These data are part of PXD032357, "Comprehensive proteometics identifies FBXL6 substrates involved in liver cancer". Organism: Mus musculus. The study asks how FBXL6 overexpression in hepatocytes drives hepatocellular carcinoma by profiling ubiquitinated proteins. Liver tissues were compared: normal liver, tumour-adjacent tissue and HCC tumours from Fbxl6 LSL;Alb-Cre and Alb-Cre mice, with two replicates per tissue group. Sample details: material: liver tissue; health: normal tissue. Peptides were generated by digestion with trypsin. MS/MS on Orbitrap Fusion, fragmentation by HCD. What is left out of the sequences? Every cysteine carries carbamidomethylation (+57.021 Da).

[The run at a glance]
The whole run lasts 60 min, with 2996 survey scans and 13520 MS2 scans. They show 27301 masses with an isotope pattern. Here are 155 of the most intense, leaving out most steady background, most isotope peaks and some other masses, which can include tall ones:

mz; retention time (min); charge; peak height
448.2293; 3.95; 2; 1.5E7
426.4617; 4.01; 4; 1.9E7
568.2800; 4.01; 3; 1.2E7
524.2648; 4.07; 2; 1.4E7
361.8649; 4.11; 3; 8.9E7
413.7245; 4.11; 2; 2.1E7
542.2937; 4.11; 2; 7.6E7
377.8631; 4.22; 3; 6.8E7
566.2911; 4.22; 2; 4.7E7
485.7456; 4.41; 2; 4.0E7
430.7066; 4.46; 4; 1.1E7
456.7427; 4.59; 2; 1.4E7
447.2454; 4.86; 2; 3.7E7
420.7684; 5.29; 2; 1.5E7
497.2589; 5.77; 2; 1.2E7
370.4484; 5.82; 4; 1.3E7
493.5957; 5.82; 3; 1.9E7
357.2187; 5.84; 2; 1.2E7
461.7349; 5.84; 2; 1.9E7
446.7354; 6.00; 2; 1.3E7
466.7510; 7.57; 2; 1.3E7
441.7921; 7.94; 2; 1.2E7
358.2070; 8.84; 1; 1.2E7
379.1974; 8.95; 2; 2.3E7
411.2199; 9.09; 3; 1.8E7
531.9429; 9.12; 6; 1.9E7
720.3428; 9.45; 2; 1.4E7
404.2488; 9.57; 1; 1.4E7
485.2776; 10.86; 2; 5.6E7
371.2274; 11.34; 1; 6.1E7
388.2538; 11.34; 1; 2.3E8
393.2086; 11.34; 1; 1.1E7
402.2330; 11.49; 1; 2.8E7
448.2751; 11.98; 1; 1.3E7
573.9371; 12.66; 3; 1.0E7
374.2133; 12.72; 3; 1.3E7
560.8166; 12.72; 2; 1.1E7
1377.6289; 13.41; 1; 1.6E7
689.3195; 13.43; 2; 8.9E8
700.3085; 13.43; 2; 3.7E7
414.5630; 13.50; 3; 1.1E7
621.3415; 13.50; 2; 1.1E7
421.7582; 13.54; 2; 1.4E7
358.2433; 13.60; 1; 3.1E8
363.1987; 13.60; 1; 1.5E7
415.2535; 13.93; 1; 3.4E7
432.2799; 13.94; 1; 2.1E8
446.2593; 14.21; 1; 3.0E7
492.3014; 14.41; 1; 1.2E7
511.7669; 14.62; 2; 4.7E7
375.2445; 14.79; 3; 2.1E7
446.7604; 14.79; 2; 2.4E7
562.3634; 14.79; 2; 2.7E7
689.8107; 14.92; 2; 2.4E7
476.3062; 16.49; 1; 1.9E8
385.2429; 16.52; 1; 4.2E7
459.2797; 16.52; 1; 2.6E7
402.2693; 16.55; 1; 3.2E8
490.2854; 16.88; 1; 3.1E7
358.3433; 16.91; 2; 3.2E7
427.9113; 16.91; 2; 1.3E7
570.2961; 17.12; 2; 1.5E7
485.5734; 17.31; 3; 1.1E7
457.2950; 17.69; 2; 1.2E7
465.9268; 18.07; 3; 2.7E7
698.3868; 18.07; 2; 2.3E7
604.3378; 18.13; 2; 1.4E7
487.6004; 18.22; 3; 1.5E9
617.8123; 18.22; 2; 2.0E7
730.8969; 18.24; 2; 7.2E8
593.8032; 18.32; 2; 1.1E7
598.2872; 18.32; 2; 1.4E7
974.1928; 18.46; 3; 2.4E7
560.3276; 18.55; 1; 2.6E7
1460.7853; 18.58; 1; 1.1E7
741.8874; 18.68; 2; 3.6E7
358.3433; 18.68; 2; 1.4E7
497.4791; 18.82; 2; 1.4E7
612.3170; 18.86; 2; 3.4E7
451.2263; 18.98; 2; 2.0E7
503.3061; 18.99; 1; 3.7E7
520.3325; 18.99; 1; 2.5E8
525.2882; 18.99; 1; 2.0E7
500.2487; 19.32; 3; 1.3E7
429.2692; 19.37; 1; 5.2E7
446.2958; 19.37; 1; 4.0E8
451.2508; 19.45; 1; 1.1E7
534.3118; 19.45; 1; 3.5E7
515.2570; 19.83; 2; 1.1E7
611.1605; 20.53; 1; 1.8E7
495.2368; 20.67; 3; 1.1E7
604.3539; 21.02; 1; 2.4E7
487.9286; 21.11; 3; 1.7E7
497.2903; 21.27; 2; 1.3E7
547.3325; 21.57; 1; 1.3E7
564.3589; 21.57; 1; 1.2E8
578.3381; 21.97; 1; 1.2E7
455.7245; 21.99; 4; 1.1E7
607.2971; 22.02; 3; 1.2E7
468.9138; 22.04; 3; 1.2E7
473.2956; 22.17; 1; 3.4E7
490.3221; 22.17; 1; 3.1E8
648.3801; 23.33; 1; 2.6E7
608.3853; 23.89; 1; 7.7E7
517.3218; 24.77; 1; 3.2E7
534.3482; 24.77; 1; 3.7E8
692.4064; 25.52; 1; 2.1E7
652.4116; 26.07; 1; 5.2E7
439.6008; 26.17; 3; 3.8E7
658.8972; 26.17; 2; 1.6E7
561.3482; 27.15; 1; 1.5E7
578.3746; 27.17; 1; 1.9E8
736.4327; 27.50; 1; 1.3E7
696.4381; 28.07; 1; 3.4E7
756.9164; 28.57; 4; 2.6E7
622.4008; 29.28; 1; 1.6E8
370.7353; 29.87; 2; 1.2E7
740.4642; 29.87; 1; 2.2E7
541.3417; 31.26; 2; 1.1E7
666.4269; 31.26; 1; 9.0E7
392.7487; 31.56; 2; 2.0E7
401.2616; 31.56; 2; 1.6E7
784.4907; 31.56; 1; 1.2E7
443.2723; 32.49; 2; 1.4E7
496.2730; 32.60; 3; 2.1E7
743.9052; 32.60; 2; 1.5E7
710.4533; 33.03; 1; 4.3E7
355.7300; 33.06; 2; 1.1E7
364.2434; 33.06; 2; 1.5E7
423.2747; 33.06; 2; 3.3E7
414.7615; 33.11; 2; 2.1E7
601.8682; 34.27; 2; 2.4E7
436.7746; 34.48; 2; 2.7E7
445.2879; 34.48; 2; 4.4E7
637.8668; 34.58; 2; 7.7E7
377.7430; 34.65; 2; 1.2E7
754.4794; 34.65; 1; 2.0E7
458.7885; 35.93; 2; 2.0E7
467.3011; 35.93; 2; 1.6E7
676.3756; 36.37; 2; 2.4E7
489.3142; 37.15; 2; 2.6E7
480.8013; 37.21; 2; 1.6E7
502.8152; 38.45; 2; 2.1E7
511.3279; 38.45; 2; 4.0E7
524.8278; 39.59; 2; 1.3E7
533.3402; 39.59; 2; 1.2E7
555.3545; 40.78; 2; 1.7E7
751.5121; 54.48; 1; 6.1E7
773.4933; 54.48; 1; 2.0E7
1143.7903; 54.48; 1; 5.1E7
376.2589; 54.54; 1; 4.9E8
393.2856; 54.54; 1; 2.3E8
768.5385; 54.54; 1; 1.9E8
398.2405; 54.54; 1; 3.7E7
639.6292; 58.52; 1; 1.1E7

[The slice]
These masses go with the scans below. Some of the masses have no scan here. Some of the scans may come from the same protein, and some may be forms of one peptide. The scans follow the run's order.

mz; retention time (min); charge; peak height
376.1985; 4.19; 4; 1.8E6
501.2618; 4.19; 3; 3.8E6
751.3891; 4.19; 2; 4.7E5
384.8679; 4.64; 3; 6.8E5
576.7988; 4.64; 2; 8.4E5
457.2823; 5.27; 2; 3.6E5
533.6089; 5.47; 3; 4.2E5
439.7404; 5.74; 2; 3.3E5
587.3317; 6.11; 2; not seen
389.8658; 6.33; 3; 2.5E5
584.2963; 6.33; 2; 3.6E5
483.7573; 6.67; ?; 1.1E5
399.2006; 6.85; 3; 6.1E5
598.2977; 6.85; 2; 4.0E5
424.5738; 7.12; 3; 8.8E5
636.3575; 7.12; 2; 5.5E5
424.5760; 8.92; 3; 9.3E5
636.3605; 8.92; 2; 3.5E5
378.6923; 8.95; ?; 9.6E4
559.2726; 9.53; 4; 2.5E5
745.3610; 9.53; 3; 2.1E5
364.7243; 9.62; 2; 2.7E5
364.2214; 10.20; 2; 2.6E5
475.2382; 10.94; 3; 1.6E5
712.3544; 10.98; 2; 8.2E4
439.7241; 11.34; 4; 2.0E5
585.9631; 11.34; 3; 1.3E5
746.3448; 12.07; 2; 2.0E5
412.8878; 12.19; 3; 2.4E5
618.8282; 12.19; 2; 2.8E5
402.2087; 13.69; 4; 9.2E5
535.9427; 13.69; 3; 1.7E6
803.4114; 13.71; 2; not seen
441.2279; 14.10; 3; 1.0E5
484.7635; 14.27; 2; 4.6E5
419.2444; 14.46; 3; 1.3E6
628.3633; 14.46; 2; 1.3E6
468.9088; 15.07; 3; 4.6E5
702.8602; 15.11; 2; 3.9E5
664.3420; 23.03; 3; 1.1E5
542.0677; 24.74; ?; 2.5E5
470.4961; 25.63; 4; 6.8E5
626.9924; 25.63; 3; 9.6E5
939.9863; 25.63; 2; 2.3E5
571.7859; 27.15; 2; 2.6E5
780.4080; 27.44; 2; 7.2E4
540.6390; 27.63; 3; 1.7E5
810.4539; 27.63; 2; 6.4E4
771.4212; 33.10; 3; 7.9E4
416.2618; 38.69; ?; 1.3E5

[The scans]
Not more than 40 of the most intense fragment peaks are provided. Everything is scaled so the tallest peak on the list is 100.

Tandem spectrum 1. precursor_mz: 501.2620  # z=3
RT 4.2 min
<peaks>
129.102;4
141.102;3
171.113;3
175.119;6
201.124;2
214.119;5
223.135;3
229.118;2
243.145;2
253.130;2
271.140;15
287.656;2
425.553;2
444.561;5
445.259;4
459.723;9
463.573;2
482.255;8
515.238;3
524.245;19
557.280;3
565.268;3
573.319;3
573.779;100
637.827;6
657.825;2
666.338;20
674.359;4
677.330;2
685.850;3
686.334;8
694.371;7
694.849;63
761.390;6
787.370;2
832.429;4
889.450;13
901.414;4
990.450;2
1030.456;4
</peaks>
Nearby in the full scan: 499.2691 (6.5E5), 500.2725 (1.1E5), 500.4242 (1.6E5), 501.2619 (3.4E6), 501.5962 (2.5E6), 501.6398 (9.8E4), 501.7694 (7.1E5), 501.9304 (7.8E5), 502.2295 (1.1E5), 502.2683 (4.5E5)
Annotated peaks: y9^2 573.78; y10^2 694.85; y8^2 524.25; y7^2 459.72; y1 175.12; y3 445.26; y8-NH3 1030.46; y7-NH3 901.41; y9-NH3^2 565.27; y4-NH3 557.28; y3^2 223.14; y8-H2O^2 515.24; y4^2 287.66; y6-NH3 787.37; VE internal 229.12; VE-CO internal 201.12
Match: IK[+114.0429]VENTEENRR, 99%
Protein: Fructose-bisphosphate aldolase B (Aldob, Q91Y97)
Likely also present: IGASTQAAQR/2 at m/z 501.77, with b2 171.11; y6 674.36; y7 761.39; y8 832.43; y9 889.45

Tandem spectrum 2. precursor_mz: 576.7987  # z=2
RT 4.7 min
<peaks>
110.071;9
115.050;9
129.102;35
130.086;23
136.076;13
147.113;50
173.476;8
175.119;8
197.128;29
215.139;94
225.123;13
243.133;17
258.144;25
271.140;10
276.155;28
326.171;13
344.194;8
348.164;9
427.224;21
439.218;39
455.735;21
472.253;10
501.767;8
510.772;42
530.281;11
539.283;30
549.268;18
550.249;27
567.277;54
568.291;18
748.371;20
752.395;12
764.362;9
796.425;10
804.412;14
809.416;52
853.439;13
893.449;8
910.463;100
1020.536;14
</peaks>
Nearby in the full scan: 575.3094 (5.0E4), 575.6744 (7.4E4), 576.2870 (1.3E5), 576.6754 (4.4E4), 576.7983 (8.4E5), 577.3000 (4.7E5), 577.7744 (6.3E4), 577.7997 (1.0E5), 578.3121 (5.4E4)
Annotated peaks: y6 910.46; a2 215.14; y4 567.28; y5 809.42; y1 147.11; y3 439.22; y1-H2O 129.10; y2 276.16; y4-NH3 550.25; y2-H2O 258.14; y1-NH3 130.09; y6^2 455.74; y4-H2O 549.27; b2 243.13; b3-H2O 326.17; Y immonium 136.08; b2-H2O 225.12; TK[+114.0429]Q internal 472.25; TK[+114.0429] internal 344.19
Match: ELTK[+114.0429]QYEK, 99%
Protein: 26S proteasome regulatory subunit 10B (Psmc6, P62334)

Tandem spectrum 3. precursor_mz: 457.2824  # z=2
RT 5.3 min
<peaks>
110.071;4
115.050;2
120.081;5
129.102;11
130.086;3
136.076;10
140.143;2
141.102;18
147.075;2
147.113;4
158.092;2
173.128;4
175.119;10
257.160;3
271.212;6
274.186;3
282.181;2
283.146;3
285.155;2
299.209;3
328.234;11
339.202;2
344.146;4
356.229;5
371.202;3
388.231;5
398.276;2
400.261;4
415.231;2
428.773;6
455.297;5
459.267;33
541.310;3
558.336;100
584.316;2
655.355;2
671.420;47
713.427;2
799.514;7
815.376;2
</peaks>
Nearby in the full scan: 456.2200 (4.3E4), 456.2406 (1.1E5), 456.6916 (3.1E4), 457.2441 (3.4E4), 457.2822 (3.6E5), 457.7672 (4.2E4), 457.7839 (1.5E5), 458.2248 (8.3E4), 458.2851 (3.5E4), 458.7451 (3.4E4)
Annotated peaks: y5 558.34; y6 671.42; y4 459.27; a2 328.23; y1 175.12; b3 455.30; y3 388.23; b2 356.23; y2 274.19; y2-NH3 257.16; y5-NH3 541.31; y3-NH3 371.20; VAN internal 285.16; b2-NH3 339.20; y1-NH3 158.09
Match: K[+114.0429]LVANVR, 99%
Protein: Long-chain fatty acid transport protein 5 (Slc27a5, Q4LDG0)

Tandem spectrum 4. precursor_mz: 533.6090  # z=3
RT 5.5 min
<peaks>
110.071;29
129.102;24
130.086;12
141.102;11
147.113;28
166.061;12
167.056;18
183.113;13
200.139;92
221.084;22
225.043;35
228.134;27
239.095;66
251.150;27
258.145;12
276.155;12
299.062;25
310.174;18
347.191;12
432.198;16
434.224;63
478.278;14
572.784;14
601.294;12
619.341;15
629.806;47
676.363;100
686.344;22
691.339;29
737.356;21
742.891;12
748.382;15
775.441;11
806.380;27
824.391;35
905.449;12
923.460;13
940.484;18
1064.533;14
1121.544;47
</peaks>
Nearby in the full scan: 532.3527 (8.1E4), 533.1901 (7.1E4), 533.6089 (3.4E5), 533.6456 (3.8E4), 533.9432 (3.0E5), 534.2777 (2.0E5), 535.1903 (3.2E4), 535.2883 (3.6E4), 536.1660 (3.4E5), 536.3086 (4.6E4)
Annotated peaks: y5 676.36; a2 200.14; y4 434.22; y10 1121.54; y11^2 629.81; b8 824.39; H immonium 110.07; y1 147.11; IH internal 251.15; b2 228.13; b8-H2O 806.38; y1-H2O 129.10; y12^2 686.34; b7 737.36; y9 1064.53; b4 478.28; b9 923.46; y2 276.16; y3 347.19; y1-NH3 130.09; b9-H2O 905.45; y13^2 742.89; y2-H2O 258.15
Match: NIIHGSDSVK[+114.0429]SAEK, 99%
Protein: Nucleoside diphosphate kinase A (Nme1, P15532)

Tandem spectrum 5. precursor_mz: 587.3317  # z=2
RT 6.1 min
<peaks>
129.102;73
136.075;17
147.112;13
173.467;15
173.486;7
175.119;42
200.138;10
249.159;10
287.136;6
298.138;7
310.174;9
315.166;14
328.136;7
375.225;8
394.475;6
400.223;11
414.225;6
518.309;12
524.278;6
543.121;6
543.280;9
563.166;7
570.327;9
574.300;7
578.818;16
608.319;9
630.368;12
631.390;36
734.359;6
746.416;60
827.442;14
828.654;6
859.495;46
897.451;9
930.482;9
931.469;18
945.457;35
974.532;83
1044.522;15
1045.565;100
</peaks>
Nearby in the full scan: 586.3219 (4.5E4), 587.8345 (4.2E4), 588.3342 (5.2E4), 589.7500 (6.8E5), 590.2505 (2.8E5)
Annotated peaks: y8 1045.57; y7 974.53; y5 746.42; y6 859.50; y1 175.12; y4 631.39; p-NH3^2 578.82; b3 315.17; y3 518.31; y2-NH3 400.22; b2 200.14; b5 543.28; b3-NH3 298.14
Match: KADIDLTK[+114.0429]R, 99%
Protein: Small ribosomal subunit protein uS13 (Rps18, P62270)

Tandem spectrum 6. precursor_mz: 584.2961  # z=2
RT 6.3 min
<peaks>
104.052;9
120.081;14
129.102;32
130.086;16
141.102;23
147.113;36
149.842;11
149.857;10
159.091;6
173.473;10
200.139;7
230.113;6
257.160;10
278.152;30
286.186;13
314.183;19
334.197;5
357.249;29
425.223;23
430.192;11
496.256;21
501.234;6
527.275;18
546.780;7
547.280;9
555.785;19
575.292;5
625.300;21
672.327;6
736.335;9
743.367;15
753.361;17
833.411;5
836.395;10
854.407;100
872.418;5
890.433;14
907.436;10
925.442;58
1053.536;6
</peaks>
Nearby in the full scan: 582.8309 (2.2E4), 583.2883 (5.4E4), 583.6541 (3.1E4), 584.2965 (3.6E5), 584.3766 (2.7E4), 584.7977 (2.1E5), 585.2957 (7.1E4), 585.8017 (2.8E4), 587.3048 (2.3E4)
Annotated peaks: y7 854.41; y8 925.44; y1 147.11; y1-H2O 129.10; y2 278.15; y3 425.22; y4 496.26; y5 625.30; b2 314.18; y6 753.36; y1-NH3 130.09; b6 743.37; F immonium 120.08; b7 890.43; a2 286.19; ATQE internal 430.19; y7-H2O 836.40; y8-H2O 907.44; M immonium 104.05; y6-NH3 736.34; b5 672.33; TQ internal 230.11; p-H2O^2 575.29; b7-H2O 872.42
Match: K[+114.0429]ATQEAFMK, 99%
Protein: Fructose-bisphosphate aldolase B (Aldob, Q91Y97)

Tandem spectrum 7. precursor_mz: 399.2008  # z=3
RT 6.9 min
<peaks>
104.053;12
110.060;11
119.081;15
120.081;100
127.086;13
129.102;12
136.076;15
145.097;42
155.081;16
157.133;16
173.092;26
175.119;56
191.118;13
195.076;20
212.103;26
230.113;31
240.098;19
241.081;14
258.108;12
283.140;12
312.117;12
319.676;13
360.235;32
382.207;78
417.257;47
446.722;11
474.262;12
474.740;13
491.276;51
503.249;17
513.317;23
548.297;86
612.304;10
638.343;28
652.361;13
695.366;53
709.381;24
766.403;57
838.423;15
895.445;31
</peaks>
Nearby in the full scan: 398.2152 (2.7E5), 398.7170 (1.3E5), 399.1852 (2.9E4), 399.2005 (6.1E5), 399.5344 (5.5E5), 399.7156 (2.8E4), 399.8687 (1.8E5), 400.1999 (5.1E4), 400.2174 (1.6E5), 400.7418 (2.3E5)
Annotated peaks: F immonium 120.08; y3 548.30; y5 766.40; y1 175.12; y4 695.37; y2 417.26; a2 145.10; y6 895.45; TQ internal 230.11; TQ-H2O internal 212.10; b2 173.09; QE-H2O internal 240.10; y7-H2O^2 503.25; b2-H2O 155.08; QE internal 258.11; M immonium 104.05; b3-H2O 283.14
Match: ATQEAFMK[+114.0429]R, 99%
Protein: Fructose-bisphosphate aldolase B (Aldob, Q91Y97)

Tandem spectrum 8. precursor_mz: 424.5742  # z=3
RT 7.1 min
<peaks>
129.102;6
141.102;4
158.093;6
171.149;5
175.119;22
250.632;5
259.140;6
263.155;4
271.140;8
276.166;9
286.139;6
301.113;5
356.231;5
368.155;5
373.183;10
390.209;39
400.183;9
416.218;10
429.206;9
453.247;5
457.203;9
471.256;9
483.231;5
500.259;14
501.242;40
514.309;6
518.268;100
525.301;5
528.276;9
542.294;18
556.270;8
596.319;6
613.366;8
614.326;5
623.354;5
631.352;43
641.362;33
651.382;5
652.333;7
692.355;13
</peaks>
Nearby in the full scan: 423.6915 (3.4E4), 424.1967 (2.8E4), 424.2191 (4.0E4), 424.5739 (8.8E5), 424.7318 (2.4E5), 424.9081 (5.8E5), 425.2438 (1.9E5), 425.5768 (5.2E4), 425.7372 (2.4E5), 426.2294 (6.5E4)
Annotated peaks: y4 518.27; y5 631.35; y4-NH3 501.24; y3 390.21; b5 641.36; y1 175.12; b4 542.29; y4-H2O 500.26; y3-NH3 373.18; K[+114.0429]DA internal 429.21; y2 276.17; b3 471.26; K[+114.0429]DAV internal 528.28; a5 613.37; DAV internal 286.14; y2-NH3 259.14; y1-NH3 158.09; y4-H2O^2 250.63; b2 356.23; b5-H2O 623.35; y5-NH3 614.33; b3-H2O 453.25
Match: LK[+114.0429]DAVIQNTR, 99%
Protein: Long-chain fatty acid transport protein 5 (Slc27a5, Q4LDG0)

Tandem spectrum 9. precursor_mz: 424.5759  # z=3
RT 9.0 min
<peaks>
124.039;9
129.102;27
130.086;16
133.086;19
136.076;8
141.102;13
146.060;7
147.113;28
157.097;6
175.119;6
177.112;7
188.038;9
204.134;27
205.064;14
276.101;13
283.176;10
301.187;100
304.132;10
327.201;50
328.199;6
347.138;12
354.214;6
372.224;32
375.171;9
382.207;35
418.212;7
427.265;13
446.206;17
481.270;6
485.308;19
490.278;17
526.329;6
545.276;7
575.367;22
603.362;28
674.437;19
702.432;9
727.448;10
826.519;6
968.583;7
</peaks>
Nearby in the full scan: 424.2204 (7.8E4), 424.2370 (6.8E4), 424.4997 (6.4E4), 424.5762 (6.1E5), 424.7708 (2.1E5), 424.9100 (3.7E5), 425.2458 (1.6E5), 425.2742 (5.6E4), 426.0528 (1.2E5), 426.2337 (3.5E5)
Annotated peaks: y3 301.19; b5-CH4SO 382.21; y4 372.22; y1 147.11; y2 204.13; a2 129.10; y5 485.31; b5 446.21; y1-NH3 130.09; GM[+15.9949] internal 205.06; GM[+15.9949]A internal 276.10; K[+114.0429]LA internal 427.27; GM[+15.9949]AA internal 347.14; y3-H2O 283.18; y6 727.45; b3 304.13; b4 375.17; a5 418.21; y9 968.58; b6 545.28; y4-H2O 354.21; b2 157.10; y7 826.52
Match: VGM[+15.9949]AAVK[+114.0429]LAPGK, 99%
Protein: Long-chain fatty acid transport protein 5 (Slc27a5, Q4LDG0)

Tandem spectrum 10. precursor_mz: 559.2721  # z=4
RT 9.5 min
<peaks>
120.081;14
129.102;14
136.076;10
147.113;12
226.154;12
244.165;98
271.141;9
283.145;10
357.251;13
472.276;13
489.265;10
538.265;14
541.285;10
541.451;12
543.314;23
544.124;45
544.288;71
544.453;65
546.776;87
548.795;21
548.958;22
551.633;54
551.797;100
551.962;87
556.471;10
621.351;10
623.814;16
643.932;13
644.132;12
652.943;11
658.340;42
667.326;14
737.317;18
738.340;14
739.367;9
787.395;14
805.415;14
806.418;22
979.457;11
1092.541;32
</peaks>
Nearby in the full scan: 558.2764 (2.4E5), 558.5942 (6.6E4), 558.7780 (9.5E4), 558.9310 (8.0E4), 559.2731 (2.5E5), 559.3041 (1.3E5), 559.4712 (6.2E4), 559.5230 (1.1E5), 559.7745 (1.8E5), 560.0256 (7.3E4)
Annotated peaks: y2 244.17; b8^2 546.78; y6 658.34; b8 1092.54; y5 543.31; b10^2 623.81; b8-NH3^2 538.27; b11^2 667.33; y1-H2O 129.10; y3 357.25; y4 472.28; y1 147.11; y2-H2O 226.15; b7^2 489.27; b4 621.35
Match: IK[+114.0429]QHLENDPGSNEDADIPK, 99%
Protein: Thioredoxin-like protein 1 (Txnl1, Q8CDN6)

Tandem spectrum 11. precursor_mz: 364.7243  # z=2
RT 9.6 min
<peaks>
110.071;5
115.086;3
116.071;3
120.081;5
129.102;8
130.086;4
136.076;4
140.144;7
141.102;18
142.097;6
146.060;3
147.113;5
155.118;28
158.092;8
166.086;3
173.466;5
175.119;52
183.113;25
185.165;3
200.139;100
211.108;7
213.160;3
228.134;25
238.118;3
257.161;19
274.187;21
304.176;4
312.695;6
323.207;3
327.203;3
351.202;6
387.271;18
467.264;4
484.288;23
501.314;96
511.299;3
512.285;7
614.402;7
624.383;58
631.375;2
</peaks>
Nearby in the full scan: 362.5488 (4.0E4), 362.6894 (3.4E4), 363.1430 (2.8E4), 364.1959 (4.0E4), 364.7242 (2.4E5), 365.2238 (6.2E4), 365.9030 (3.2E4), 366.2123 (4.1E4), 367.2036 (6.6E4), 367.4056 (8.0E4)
Annotated peaks: a2 200.14; y5 501.31; y1 175.12; b2 228.13; y5-NH3 484.29; y2 274.19; a3 257.16; y1-NH3 158.09; b2-NH3 211.11; y6 614.40; GIGV internal 327.20
Match: NIGIGVR, 75%; else NIGGIVR, 10%
The order of two neighbouring residues is in doubt.
Protein: MYCBP-associated protein (Mycbpap, Q5SUV2), if the peptide is right

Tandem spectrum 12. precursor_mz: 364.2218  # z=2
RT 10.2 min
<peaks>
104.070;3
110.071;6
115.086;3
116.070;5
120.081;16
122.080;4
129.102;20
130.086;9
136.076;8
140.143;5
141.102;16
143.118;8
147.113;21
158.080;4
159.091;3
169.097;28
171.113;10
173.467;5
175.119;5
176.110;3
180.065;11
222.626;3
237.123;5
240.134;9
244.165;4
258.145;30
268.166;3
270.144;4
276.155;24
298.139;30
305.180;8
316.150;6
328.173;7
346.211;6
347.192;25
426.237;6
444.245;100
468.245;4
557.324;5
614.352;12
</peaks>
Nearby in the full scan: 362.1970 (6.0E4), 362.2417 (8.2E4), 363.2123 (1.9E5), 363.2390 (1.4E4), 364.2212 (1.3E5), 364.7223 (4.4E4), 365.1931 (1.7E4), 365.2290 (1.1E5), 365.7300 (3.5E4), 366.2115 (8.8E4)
Annotated peaks: y4 444.25; PAE internal 298.14; y2-H2O 258.15; PA internal 169.10; y3 347.19; y2 276.16; y1 147.11; y1-H2O 129.10; PA-CO internal 141.10; y6 614.35; b2 171.11; y1-NH3 130.09; a2 143.12; y4-H2O 426.24; y5 557.32; y4^2 222.63; GIP internal 268.17
Match: LGIPAEK, 99%
Protein: 3-ketoacyl-CoA thiolase A, peroxisomal (Acaa1a, Q921H8) (or a close relative)

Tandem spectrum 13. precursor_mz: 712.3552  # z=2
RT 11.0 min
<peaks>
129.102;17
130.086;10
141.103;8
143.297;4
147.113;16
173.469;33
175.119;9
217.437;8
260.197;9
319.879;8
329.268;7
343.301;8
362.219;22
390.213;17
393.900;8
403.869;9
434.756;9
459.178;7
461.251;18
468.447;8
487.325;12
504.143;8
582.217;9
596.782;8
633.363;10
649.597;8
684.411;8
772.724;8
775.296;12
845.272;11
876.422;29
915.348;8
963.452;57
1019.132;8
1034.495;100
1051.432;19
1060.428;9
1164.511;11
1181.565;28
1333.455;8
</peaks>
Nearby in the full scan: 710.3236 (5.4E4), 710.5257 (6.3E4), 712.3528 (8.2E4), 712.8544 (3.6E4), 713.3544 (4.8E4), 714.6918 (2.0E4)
Annotated peaks: y10 1034.50; y9 963.45; y8 876.42; y11 1181.57; a2 362.22; b9 1051.43; b3 461.25; b2 390.21; y1-H2O 129.10; y1 147.11; y4 487.33; b10 1164.51; y1-NH3 130.09; y2 260.20
Match: K[+114.0429]FASGGCDNLIK, 99%
Protein: Protein SEC13 homolog (Sec13, Q9D1M0)

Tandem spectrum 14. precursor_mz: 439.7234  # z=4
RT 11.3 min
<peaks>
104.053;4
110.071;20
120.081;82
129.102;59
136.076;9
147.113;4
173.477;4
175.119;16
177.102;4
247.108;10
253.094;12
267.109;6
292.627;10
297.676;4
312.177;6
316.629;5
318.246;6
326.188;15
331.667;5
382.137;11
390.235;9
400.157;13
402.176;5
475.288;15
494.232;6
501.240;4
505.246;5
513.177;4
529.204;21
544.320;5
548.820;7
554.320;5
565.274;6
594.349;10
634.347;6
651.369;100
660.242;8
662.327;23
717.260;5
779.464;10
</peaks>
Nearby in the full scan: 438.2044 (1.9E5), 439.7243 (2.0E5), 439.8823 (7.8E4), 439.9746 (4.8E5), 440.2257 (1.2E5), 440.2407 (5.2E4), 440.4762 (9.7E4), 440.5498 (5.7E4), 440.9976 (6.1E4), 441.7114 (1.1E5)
Annotated peaks: y4 651.37; F immonium 120.08; b4 529.20; H immonium 110.07; y1 175.12; y7^2 475.29; y4^2 326.19; b3 400.16; DH internal 253.09; DHE internal 382.14; y5 779.46; y5^2 390.24; b5 660.24; y8^2 548.82; y2 312.18; HE internal 267.11; y4-NH3 634.35; y3 554.32; M immonium 104.05; DHEM internal 513.18
Match: FDHEMFGLKPK[+114.0429]HR, 99%
Protein: Flavin-containing monooxygenase 5 (Fmo5, P97872)

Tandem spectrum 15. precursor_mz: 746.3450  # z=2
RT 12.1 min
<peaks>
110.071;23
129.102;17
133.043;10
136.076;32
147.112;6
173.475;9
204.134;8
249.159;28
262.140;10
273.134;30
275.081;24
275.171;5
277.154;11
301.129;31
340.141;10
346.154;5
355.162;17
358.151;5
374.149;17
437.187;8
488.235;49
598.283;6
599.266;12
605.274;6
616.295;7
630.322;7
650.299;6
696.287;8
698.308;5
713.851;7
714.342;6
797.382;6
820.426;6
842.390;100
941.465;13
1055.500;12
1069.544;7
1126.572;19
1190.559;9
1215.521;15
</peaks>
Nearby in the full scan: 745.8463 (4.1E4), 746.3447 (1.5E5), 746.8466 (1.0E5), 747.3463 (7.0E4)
Annotated peaks: y7 842.39; y4 488.24; Y immonium 136.08; a2 249.16; CN internal 275.08; y1-H2O 129.10; CNV internal 374.15; PEQ internal 355.16; y10 1215.52; y8 941.47; y9 1055.50; y5-NH3 599.27; b2 277.15; y2 262.14; C(cam) immonium 133.04; PEQPED internal 696.29; b3 437.19; y5 616.30; y1 147.11; y5-H2O 598.28; b5 650.30
Match: YLCNVPEQPEDK, 99%
Protein: Long-chain fatty acid transport protein 5 (Slc27a5, Q4LDG0)

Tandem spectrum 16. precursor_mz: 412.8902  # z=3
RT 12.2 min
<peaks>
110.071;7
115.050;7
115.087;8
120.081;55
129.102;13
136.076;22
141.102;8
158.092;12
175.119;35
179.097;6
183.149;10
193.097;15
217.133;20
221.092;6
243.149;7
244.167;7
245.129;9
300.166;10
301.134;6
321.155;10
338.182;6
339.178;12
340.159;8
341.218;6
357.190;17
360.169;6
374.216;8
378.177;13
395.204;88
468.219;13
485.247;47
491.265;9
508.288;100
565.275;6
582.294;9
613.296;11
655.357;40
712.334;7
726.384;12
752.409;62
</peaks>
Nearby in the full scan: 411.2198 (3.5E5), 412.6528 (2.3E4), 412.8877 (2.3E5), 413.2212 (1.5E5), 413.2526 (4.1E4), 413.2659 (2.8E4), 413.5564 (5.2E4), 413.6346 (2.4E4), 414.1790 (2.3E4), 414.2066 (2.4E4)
Annotated peaks: y4 508.29; y3 395.20; y6 752.41; F immonium 120.08; b3 485.25; y5 655.36; y1 175.12; Y immonium 136.08; PF-CO internal 217.13; b2 357.19; GY-CO internal 193.10; b3-NH3 468.22; y3-NH3 378.18; b2-H2O 339.18; y1-NH3 158.09; y2-NH3 321.16; PF internal 245.13; b4 582.29; y4-NH3 491.27; b2-NH3 340.16; b4-NH3 565.28; GY internal 221.09; y2 338.18; b2^2 179.10
Match: K[+114.0429]NQPFLGYR, 90%
Protein: Long-chain fatty acid transport protein 5 (Slc27a5, Q4LDG0)

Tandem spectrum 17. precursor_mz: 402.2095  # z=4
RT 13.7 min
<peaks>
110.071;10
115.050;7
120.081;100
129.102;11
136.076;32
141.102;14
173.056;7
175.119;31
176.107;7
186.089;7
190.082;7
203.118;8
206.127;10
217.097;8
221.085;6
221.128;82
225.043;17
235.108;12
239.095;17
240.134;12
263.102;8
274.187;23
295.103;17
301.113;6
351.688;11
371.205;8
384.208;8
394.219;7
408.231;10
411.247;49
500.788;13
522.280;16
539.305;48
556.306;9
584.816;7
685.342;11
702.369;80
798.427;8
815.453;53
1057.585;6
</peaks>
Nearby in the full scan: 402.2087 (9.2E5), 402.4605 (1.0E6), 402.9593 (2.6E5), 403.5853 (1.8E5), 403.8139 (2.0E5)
Annotated peaks: F immonium 120.08; a2 221.13; y5 702.37; y6 815.45; y3 411.25; y4 539.31; Y immonium 136.08; y1 175.12; y2 274.19; y4-NH3 522.28; FD-CO internal 235.11; y5^2 351.69; y5-NH3 685.34; H immonium 110.07; y6^2 408.23; y3^2 206.13; QK[+114.0429] internal 371.21; y6-NH3 798.43; FD internal 263.10; y3-NH3 394.22; y8-NH3^2 584.82; DG internal 173.06; GQ internal 186.09; y7 1057.59; DGQ internal 301.11
Match: TFDGQK[+114.0429]LYQHVR, 99%
Protein: Long-chain fatty acid transport protein 5 (Slc27a5, Q4LDG0)

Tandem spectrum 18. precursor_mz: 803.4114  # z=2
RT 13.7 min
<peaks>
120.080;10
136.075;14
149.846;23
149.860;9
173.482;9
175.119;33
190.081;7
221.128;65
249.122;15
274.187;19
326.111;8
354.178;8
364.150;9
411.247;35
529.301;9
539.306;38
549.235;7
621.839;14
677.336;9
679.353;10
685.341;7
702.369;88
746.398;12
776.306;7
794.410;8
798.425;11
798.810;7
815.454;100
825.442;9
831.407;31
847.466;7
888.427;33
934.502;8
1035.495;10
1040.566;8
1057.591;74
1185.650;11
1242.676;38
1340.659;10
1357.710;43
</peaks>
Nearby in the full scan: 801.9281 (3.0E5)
The same neutral mass as scan 17, in a different charge state and at about the same time. The peaks in common include that scan's y1, y2, y3, y4, y5, y6 and y7.
Annotated peaks: y6 815.45; y5 702.37; y7 1057.59; a2 221.13; y10 1357.71; y4 539.31; y9 1242.68; y3 411.25; y1 175.12; y2 274.19; b2 249.12; Y immonium 136.08; y9^2 621.84; y6-NH3 798.43; y8 1185.65; y10^2 679.35; F immonium 120.08; y7^2 529.30; b3 364.15; p-H2O^2 794.41; y7-NH3 1040.57; y5-NH3 685.34; b5 549.24
Match: TFDGQK[+114.0429]LYQHVR, 99%
Protein: Long-chain fatty acid transport protein 5 (Slc27a5, Q4LDG0)

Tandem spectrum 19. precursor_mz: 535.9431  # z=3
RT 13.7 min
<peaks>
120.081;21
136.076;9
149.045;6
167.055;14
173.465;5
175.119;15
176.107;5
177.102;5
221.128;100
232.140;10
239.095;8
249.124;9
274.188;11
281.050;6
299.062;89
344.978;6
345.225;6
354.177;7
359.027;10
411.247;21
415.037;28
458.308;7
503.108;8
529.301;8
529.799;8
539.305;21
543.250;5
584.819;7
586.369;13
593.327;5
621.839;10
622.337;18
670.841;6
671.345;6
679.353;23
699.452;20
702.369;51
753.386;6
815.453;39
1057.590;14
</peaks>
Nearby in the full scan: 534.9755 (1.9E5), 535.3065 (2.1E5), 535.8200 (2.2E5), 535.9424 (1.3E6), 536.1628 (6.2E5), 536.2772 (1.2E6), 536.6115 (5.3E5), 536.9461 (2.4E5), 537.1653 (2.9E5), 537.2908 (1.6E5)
Same neutral mass as scan 18, at another charge and at about the same time. The peaks in common include that scan's y3, y4, y5, y6, y7, y7^2, y9^2 and y10^2.
Annotated peaks: a2 221.13; y5 702.37; y6 815.45; y10^2 679.35; y3 411.25; F immonium 120.08; y4 539.31; y1 175.12; y7 1057.59; y2 274.19; y9^2 621.84; b2 249.12; Y immonium 136.08; y7^2+i 529.80; y7^2 529.30; y8-NH3^2 584.82; y10-NH3^2+i 671.35; y10-NH3^2 670.84; DGQK[+114.0429] internal 543.25; y8^2 593.33
Match: TFDGQK[+114.0429]LYQHVR, 99%
Protein: Long-chain fatty acid transport protein 5 (Slc27a5, Q4LDG0)

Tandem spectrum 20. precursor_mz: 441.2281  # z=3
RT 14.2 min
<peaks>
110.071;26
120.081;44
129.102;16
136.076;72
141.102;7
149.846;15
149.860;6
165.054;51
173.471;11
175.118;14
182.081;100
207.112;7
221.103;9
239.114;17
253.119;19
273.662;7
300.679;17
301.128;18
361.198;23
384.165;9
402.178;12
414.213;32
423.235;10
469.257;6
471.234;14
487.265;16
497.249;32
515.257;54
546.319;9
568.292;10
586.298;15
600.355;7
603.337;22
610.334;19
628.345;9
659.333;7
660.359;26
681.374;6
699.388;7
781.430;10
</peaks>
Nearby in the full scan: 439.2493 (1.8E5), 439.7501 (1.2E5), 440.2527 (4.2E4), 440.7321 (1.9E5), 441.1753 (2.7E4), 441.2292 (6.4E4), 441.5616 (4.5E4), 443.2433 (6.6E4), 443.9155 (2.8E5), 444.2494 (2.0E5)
Annotated peaks: F immonium 120.08; y4 660.36; y2 361.20; y3 603.34; y1 175.12
Match: KDGVDFGK[+114.0429]WR, 90%
Protein: Fructose-bisphosphate aldolase B (Aldob, Q91Y97)

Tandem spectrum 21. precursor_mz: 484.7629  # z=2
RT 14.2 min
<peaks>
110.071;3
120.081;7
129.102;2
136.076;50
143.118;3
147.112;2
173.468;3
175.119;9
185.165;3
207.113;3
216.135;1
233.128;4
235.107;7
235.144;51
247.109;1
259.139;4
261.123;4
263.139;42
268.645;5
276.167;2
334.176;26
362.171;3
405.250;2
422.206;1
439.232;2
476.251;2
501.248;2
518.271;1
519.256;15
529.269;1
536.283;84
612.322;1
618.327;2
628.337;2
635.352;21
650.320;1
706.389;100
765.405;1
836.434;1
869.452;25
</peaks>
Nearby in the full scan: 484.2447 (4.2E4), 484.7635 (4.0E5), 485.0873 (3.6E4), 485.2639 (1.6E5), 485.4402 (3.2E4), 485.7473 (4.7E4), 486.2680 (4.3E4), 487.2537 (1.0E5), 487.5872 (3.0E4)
Annotated peaks: y6 706.39; y4 536.28; a2 235.14; Y immonium 136.08; b2 263.14; b3 334.18; y7 869.45; y5 635.35; y4-NH3 519.26; y1 175.12; YA internal 235.11; y4^2 268.65; PY-CO internal 233.13; PY internal 261.12; y2-NH3 259.14; PYT internal 362.17; YA-CO internal 207.11; y5-NH3 618.33; y3 439.23; y2 276.17; p-NH3^2 476.25; y3-NH3 422.21; y4-H2O 518.27
Match: VYAVPYTR, 99%
Protein: UDP-glucuronosyltransferase (Ugt1a5, B2RT14)

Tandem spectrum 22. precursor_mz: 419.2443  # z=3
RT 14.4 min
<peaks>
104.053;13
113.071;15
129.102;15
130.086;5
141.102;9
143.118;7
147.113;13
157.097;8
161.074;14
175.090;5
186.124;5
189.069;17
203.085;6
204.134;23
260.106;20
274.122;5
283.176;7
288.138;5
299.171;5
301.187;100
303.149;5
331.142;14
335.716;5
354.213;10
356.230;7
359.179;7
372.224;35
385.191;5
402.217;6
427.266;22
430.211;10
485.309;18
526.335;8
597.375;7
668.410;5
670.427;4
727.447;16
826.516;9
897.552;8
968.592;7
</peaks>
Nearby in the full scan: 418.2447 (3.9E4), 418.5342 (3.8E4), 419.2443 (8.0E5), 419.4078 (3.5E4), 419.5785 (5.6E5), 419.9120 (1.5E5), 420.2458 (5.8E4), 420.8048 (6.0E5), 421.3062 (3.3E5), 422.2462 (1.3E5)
Against scan 9, this peptide measures about 15.99 Da lighter. Recurring here: scan 9's y1, y2, y3, y4, y5, y6, y7 and y9. Shifted by that mass: scan 9's b3 to 288.14, b4 to 359.18, b5 to 430.21.
Annotated peaks: y3 301.19; y4 372.22; y2 204.13; K[+114.0429]LA internal 427.27; GMA internal 260.11; y5 485.31; GM internal 189.07; y6 727.45; a2 129.10; GM-CO internal 161.07; GMAA internal 331.14; y1 147.11; M immonium 104.05; b5 430.21; y4-H2O 354.21; y7 826.52; b2 157.10; y8 897.55; AVK[+114.0429]L internal 526.34; b4 359.18; y9 968.59; y3-H2O 283.18; K[+114.0429]L internal 356.23; MA internal 203.09; a5 402.22; y2-H2O 186.12; y1-NH3 130.09; MAA internal 274.12; MA-CO internal 175.09; b3 288.14
Match: VGMAAVK[+114.0429]LAPGK, 99%
Protein: Long-chain fatty acid transport protein 5 (Slc27a5, Q4LDG0)

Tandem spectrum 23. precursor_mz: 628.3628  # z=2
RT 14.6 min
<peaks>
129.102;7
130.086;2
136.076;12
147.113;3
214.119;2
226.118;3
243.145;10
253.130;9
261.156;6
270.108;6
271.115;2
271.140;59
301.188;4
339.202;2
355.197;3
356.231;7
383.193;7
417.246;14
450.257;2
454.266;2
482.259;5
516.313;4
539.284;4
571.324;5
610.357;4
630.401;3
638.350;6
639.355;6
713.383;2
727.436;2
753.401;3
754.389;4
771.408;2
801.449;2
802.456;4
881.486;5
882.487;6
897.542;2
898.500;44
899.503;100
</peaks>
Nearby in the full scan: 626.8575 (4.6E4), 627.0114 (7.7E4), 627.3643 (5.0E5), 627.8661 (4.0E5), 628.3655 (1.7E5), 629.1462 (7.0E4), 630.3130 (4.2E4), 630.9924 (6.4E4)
Same neutral mass as scan 22, at another charge and at about the same time. The peaks in common include that scan's y1, y3, y6 and y8.
Annotated peaks: a2 129.10; y3 301.19; b7-NH3 754.39; y4-NH3 355.20; y1 147.11; b7-H2O 753.40; b7 771.41; y8 897.54; y6 727.44; y1-NH3 130.09
Match: VGMAAVK[+114.0429]LAPGK, 90%
Protein: Long-chain fatty acid transport protein 5 (Slc27a5, Q4LDG0)

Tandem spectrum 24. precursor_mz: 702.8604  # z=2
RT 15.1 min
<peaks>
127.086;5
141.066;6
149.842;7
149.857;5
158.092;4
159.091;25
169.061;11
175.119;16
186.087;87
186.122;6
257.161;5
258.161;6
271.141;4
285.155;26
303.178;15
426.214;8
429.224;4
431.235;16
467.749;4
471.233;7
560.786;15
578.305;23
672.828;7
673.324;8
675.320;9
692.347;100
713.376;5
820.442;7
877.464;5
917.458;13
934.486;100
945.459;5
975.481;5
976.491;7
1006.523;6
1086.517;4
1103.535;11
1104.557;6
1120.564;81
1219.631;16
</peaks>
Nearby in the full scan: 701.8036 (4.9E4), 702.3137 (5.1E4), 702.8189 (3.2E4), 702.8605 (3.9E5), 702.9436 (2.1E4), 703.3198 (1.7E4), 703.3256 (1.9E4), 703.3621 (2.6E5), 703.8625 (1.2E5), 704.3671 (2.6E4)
Annotated peaks: y6 934.49; y5 692.35; b2 186.09; y7 1120.56; b3 285.16; W immonium 159.09; y4 578.31; y3 431.24; y8 1219.63; y1 175.12; y7^2 560.79; y2 303.18; y6-NH3 917.46; b2-NH3 169.06; y7-NH3 1103.54; y5-NH3 675.32; b4 471.23; a3 257.16; b5 713.38; a2 158.09; y6^2 467.75; WK[+114.0429] internal 429.22
Match: ANVWK[+114.0429]NFQQR, 99%
Protein: Long-chain fatty acid transport protein 5 (Slc27a5, Q4LDG0)

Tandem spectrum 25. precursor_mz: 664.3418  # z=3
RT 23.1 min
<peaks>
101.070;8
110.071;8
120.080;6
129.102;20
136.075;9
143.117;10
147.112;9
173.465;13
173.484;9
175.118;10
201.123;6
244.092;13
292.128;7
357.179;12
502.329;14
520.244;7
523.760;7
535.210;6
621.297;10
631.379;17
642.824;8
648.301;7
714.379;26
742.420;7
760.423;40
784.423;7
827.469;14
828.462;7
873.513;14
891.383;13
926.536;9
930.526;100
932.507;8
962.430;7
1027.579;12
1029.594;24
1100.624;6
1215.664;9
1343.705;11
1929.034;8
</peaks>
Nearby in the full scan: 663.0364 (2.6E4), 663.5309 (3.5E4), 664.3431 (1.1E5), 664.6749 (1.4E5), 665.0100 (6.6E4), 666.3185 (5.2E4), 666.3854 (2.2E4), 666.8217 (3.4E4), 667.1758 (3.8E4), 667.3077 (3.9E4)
Annotated peaks: y7 930.53; y5 760.42; y8 1029.59; y1-H2O 129.10; y4 631.38; y3 502.33; y6 873.51; b8 891.38; DQ internal 244.09; b3 357.18; y12 1343.71; y1 147.11; Y immonium 136.08; y10 1215.66; Q immonium 101.07; QY internal 292.13; b9 962.43; y5-H2O 742.42; b5 648.30; b4 520.24; y9 1100.62; a2 201.12
Match: IDQYQGADAVGLEEK[+114.0429]IK, 99%
Protein: Thioredoxin-like protein 1 (Txnl1, Q8CDN6)

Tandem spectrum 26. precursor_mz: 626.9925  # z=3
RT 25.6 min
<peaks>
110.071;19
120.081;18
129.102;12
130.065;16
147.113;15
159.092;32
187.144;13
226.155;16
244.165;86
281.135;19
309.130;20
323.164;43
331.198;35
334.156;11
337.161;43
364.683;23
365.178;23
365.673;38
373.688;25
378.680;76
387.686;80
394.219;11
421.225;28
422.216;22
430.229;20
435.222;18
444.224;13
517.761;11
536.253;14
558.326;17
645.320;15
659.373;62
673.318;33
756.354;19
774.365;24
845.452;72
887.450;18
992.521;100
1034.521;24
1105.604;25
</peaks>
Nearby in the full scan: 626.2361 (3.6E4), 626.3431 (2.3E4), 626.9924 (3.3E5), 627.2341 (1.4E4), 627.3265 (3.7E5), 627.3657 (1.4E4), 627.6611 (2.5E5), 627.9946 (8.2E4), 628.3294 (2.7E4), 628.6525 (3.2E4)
Annotated peaks: y8 992.52; y2 244.17; b8^2 387.69; b8-H2O^2 378.68; y7 845.45; y6 659.37; b7^2 337.16; y3 331.20; b7 673.32; W immonium 159.09; y9 1105.60; b8 774.37; b10 1034.52; b5 422.22; b4 309.13; b8-H2O 756.35; H immonium 110.07; a4 281.14; F immonium 120.08; b9 887.45; b9-H2O^2 435.22; y5 558.33; y2-H2O 226.16; y1 147.11; a7 645.32; b6 536.25; b9^2 444.22; y1-H2O 129.10; b10^2 517.76; FW internal 334.16; a5 394.22
Match: GGGHINHTIFWTNLSPK, 99%
Protein: Superoxide dismutase [Mn], mitochondrial (Sod2, P09671)

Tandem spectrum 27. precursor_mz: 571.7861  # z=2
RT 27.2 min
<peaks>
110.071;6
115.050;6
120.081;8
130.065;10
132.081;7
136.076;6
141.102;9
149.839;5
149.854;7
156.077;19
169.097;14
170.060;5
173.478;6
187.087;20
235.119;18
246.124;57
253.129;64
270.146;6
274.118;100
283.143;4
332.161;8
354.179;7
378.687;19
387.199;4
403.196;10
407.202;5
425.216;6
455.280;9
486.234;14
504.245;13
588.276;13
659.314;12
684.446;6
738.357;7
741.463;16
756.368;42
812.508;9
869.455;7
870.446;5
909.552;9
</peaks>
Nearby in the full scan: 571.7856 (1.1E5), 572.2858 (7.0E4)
Annotated peaks: b2 274.12; y2 253.13; a2 246.12; y7 756.37; y7^2 378.69; y1 156.08; y2-H2O 235.12; PA internal 169.10; y5 588.28; PAYAT internal 504.25; y6 659.31; PAYA internal 403.20; PA-CO internal 141.10; PAY internal 332.16; y7-H2O 738.36; y3 354.18; y8 869.46; ATP internal 270.15; y4 425.22; H immonium 110.07; Y immonium 136.08; y4-H2O 407.20; b3 387.20
Match: SWLPAYATPH, 99%
Protein: Long-chain fatty acid transport protein 5 (Slc27a5, Q4LDG0)

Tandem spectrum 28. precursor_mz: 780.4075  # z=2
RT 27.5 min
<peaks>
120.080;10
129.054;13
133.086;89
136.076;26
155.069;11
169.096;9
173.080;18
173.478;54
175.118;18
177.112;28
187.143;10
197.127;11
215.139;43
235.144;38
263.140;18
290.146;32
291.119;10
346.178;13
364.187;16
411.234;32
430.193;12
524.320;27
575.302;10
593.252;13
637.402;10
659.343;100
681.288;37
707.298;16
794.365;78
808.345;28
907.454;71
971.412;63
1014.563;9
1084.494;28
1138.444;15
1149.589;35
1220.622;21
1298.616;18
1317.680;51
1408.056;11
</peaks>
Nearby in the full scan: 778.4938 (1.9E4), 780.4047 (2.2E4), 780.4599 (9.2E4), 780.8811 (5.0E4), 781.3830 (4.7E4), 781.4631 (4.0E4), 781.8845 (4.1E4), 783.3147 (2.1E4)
Annotated peaks: y10^2 659.34; y6 794.37; y7 907.45; y10 1317.68; a2 215.14; y5 681.29; y8 1149.59; y2 290.15; PAK[+114.0429] internal 411.23; IPAK[+114.0429] internal 524.32; y9 1220.62; y1 175.12; F immonium 120.08; PAK[+114.0429]II internal 637.40; y8^2 575.30; PA internal 169.10
Match: EIPAK[+114.0429]IIFEDDR, 99%
Protein: Adenosine 5'-monophosphoramidase HINT1 (Hint1, P70349)

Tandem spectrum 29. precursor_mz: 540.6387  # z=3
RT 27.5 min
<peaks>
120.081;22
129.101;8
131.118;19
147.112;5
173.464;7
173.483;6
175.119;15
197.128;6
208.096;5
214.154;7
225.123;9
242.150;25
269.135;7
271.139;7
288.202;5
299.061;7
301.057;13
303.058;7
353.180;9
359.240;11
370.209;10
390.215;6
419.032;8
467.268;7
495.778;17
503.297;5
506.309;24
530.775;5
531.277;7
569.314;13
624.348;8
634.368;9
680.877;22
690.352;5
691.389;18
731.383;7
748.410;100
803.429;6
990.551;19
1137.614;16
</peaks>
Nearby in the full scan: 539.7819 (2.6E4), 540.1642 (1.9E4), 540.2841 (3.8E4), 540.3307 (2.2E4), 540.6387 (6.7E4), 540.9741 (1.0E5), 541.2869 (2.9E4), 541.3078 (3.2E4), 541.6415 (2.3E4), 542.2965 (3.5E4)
Annotated peaks: y7 748.41; b2 242.15; y4 506.31; F immonium 120.08; y8 990.55; y6 691.39; y8^2 495.78; y9 1137.61; y1 175.12; y9^2 569.31; y3 359.24; b3 370.21; b2-NH3 225.12; y5 634.37; b3-NH3 353.18; a2 214.15; y7-NH3 731.38; FK[+114.0429] internal 390.22; y2 288.20; LFK[+114.0429] internal 503.30
Match: LQQLFK[+114.0429]GGQFAIR, 99%
Protein: Mitochondrial import receptor subunit TOM7 homolog (Tomm7, Q9D173)

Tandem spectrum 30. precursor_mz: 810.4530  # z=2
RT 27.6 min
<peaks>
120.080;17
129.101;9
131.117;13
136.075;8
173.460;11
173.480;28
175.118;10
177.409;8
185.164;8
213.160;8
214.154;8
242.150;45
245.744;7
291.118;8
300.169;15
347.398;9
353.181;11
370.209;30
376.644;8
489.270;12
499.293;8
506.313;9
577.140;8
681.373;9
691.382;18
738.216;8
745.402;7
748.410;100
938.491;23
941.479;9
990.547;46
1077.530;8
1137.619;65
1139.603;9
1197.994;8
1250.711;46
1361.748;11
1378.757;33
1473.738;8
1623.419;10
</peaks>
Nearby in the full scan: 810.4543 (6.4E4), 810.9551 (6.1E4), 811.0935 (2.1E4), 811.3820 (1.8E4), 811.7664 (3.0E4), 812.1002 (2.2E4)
The same neutral mass as scan 29, at another charge and at about the same time. The peaks in common include scan 29's b2, b3, y1, y4, y6, y7, y8 and y9.
Annotated peaks: y7 748.41; y9 1137.62; y8 990.55; y10 1250.71; b2 242.15; y11 1378.76; b3 370.21; y6 691.38; F immonium 120.08; K[+114.0429]G internal 300.17; b3-NH3 353.18; y11-NH3 1361.75; y1 175.12; y4 506.31; y11-NH3^2 681.37; a2 214.15; y12-NH3^2 745.40
Match: LQQLFK[+114.0429]GGQFAIR, 99%
Protein: Mitochondrial import receptor subunit TOM7 homolog (Tomm7, Q9D173)

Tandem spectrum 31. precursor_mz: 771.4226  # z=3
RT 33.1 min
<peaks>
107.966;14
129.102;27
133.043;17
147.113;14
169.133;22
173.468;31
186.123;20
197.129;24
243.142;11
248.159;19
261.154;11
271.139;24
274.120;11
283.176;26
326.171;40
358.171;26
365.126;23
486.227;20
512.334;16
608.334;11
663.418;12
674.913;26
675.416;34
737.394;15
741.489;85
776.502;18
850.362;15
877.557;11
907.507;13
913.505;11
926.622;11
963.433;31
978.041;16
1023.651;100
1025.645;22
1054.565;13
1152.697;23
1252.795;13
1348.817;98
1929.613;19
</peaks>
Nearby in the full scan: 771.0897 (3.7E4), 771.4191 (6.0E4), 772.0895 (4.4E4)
Annotated peaks: y10 1023.65; y13 1348.82; y7 741.49; PVE internal 326.17; y13^2+i 675.42; b7 963.43; y1-H2O 129.10; b2 358.17; y13^2 674.91; PGK internal 283.18; PV internal 197.13; GFC internal 365.13; y11 1152.70; PV-CO internal 169.13; b3 486.23; GK internal 186.12; y2 248.16; C(cam) immonium 133.04; y10^2 512.33; b6 850.36; y1 147.11; CI internal 274.12; y17^2 913.51
Match: DK[+114.0429]QGFCIPVEPGKPGLLLTK picked at isotope +1, 90%
Protein: Long-chain fatty acid transport protein 5 (Slc27a5, Q4LDG0)

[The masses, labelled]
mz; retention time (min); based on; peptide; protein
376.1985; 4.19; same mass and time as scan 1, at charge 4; IK[+114.0429]VENTEENRR; Aldob
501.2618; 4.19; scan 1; IK[+114.0429]VENTEENRR; Aldob
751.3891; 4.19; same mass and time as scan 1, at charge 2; IK[+114.0429]VENTEENRR; Aldob
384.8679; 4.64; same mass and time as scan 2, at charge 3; ELTK[+114.0429]QYEK; Psmc6
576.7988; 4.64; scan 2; ELTK[+114.0429]QYEK; Psmc6
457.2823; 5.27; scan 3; K[+114.0429]LVANVR; Slc27a5
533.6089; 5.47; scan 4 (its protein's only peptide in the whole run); NIIHGSDSVK[+114.0429]SAEK; Nme1 (rests on one peptide)
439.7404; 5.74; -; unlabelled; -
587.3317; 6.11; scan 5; KADIDLTK[+114.0429]R; Rps18
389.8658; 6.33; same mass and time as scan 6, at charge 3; K[+114.0429]ATQEAFMK; Aldob
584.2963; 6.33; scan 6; K[+114.0429]ATQEAFMK; Aldob
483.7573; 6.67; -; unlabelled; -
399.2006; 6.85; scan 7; ATQEAFMK[+114.0429]R; Aldob
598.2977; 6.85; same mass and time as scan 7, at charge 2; ATQEAFMK[+114.0429]R; Aldob
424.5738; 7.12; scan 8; LK[+114.0429]DAVIQNTR; Slc27a5
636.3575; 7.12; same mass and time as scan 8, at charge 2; LK[+114.0429]DAVIQNTR; Slc27a5
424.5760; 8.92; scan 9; VGM[+15.9949]AAVK[+114.0429]LAPGK; Slc27a5
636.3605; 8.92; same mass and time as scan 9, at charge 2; VGM[+15.9949]AAVK[+114.0429]LAPGK; Slc27a5
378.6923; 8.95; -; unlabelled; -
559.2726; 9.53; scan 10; IK[+114.0429]QHLENDPGSNEDADIPK; Txnl1
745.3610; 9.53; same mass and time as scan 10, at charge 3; IK[+114.0429]QHLENDPGSNEDADIPK; Txnl1
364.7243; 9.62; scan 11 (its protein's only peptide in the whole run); NIGIGVR (uncertain); Mycbpap, if the peptide is right (rests on one peptide)
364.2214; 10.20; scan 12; LGIPAEK; Acaa1a (or a close relative)
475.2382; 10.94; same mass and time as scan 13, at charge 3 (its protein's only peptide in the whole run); K[+114.0429]FASGGCDNLIK; Sec13 (rests on one peptide)
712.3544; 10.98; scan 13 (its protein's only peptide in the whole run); K[+114.0429]FASGGCDNLIK; Sec13 (rests on one peptide)
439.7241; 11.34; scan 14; FDHEMFGLKPK[+114.0429]HR; Fmo5
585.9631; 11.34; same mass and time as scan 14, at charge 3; FDHEMFGLKPK[+114.0429]HR; Fmo5
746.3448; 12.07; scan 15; YLCNVPEQPEDK; Slc27a5
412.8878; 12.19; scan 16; K[+114.0429]NQPFLGYR; Slc27a5
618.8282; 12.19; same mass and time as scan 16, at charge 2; K[+114.0429]NQPFLGYR; Slc27a5
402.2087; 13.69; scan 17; TFDGQK[+114.0429]LYQHVR; Slc27a5
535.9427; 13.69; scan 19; TFDGQK[+114.0429]LYQHVR; Slc27a5
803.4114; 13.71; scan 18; TFDGQK[+114.0429]LYQHVR; Slc27a5
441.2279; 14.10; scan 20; KDGVDFGK[+114.0429]WR; Aldob
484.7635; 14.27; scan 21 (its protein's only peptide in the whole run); VYAVPYTR; Ugt1a5 (rests on one peptide)
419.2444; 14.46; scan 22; VGMAAVK[+114.0429]LAPGK; Slc27a5
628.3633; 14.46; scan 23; VGMAAVK[+114.0429]LAPGK; Slc27a5
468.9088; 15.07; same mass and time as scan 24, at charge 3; ANVWK[+114.0429]NFQQR; Slc27a5
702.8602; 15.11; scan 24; ANVWK[+114.0429]NFQQR; Slc27a5
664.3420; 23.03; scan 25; IDQYQGADAVGLEEK[+114.0429]IK; Txnl1
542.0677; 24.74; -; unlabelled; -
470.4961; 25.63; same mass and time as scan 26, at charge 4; GGGHINHTIFWTNLSPK; Sod2
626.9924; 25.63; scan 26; GGGHINHTIFWTNLSPK; Sod2
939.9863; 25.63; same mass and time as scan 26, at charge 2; GGGHINHTIFWTNLSPK; Sod2
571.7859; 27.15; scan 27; SWLPAYATPH; Slc27a5
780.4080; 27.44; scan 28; EIPAK[+114.0429]IIFEDDR; Hint1
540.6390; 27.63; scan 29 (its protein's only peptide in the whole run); LQQLFK[+114.0429]GGQFAIR; Tomm7 (rests on one peptide)
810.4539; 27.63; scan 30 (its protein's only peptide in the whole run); LQQLFK[+114.0429]GGQFAIR; Tomm7 (rests on one peptide)
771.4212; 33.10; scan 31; DK[+114.0429]QGFCIPVEPGKPGLLLTK picked at isotope +1; Slc27a5
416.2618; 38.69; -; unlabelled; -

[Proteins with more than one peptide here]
- Scans 1, 6, 7 and 20: 4 peptides of Fructose-bisphosphate aldolase B (Aldob, Q91Y97). These scans cover residues 47-57, 140-149 and 322-331 of its 364 residues.
- Scans 3, 8, 9, 15, 16, 17, 18, 19, 22, 23, 24, 27 and 31: 9 peptides of Long-chain fatty acid transport protein 5 (Slc27a5, Q4LDG0). These scans cover residues 162-171, 387-398, 412-421, 478-497, 500-508, 517-523 and 593-626 of its 689 residues.
- Scans 10 and 25: 2 peptides of Thioredoxin-like protein 1 (Txnl1, Q8CDN6). These scans cover residues 88-121 of its 289 residues.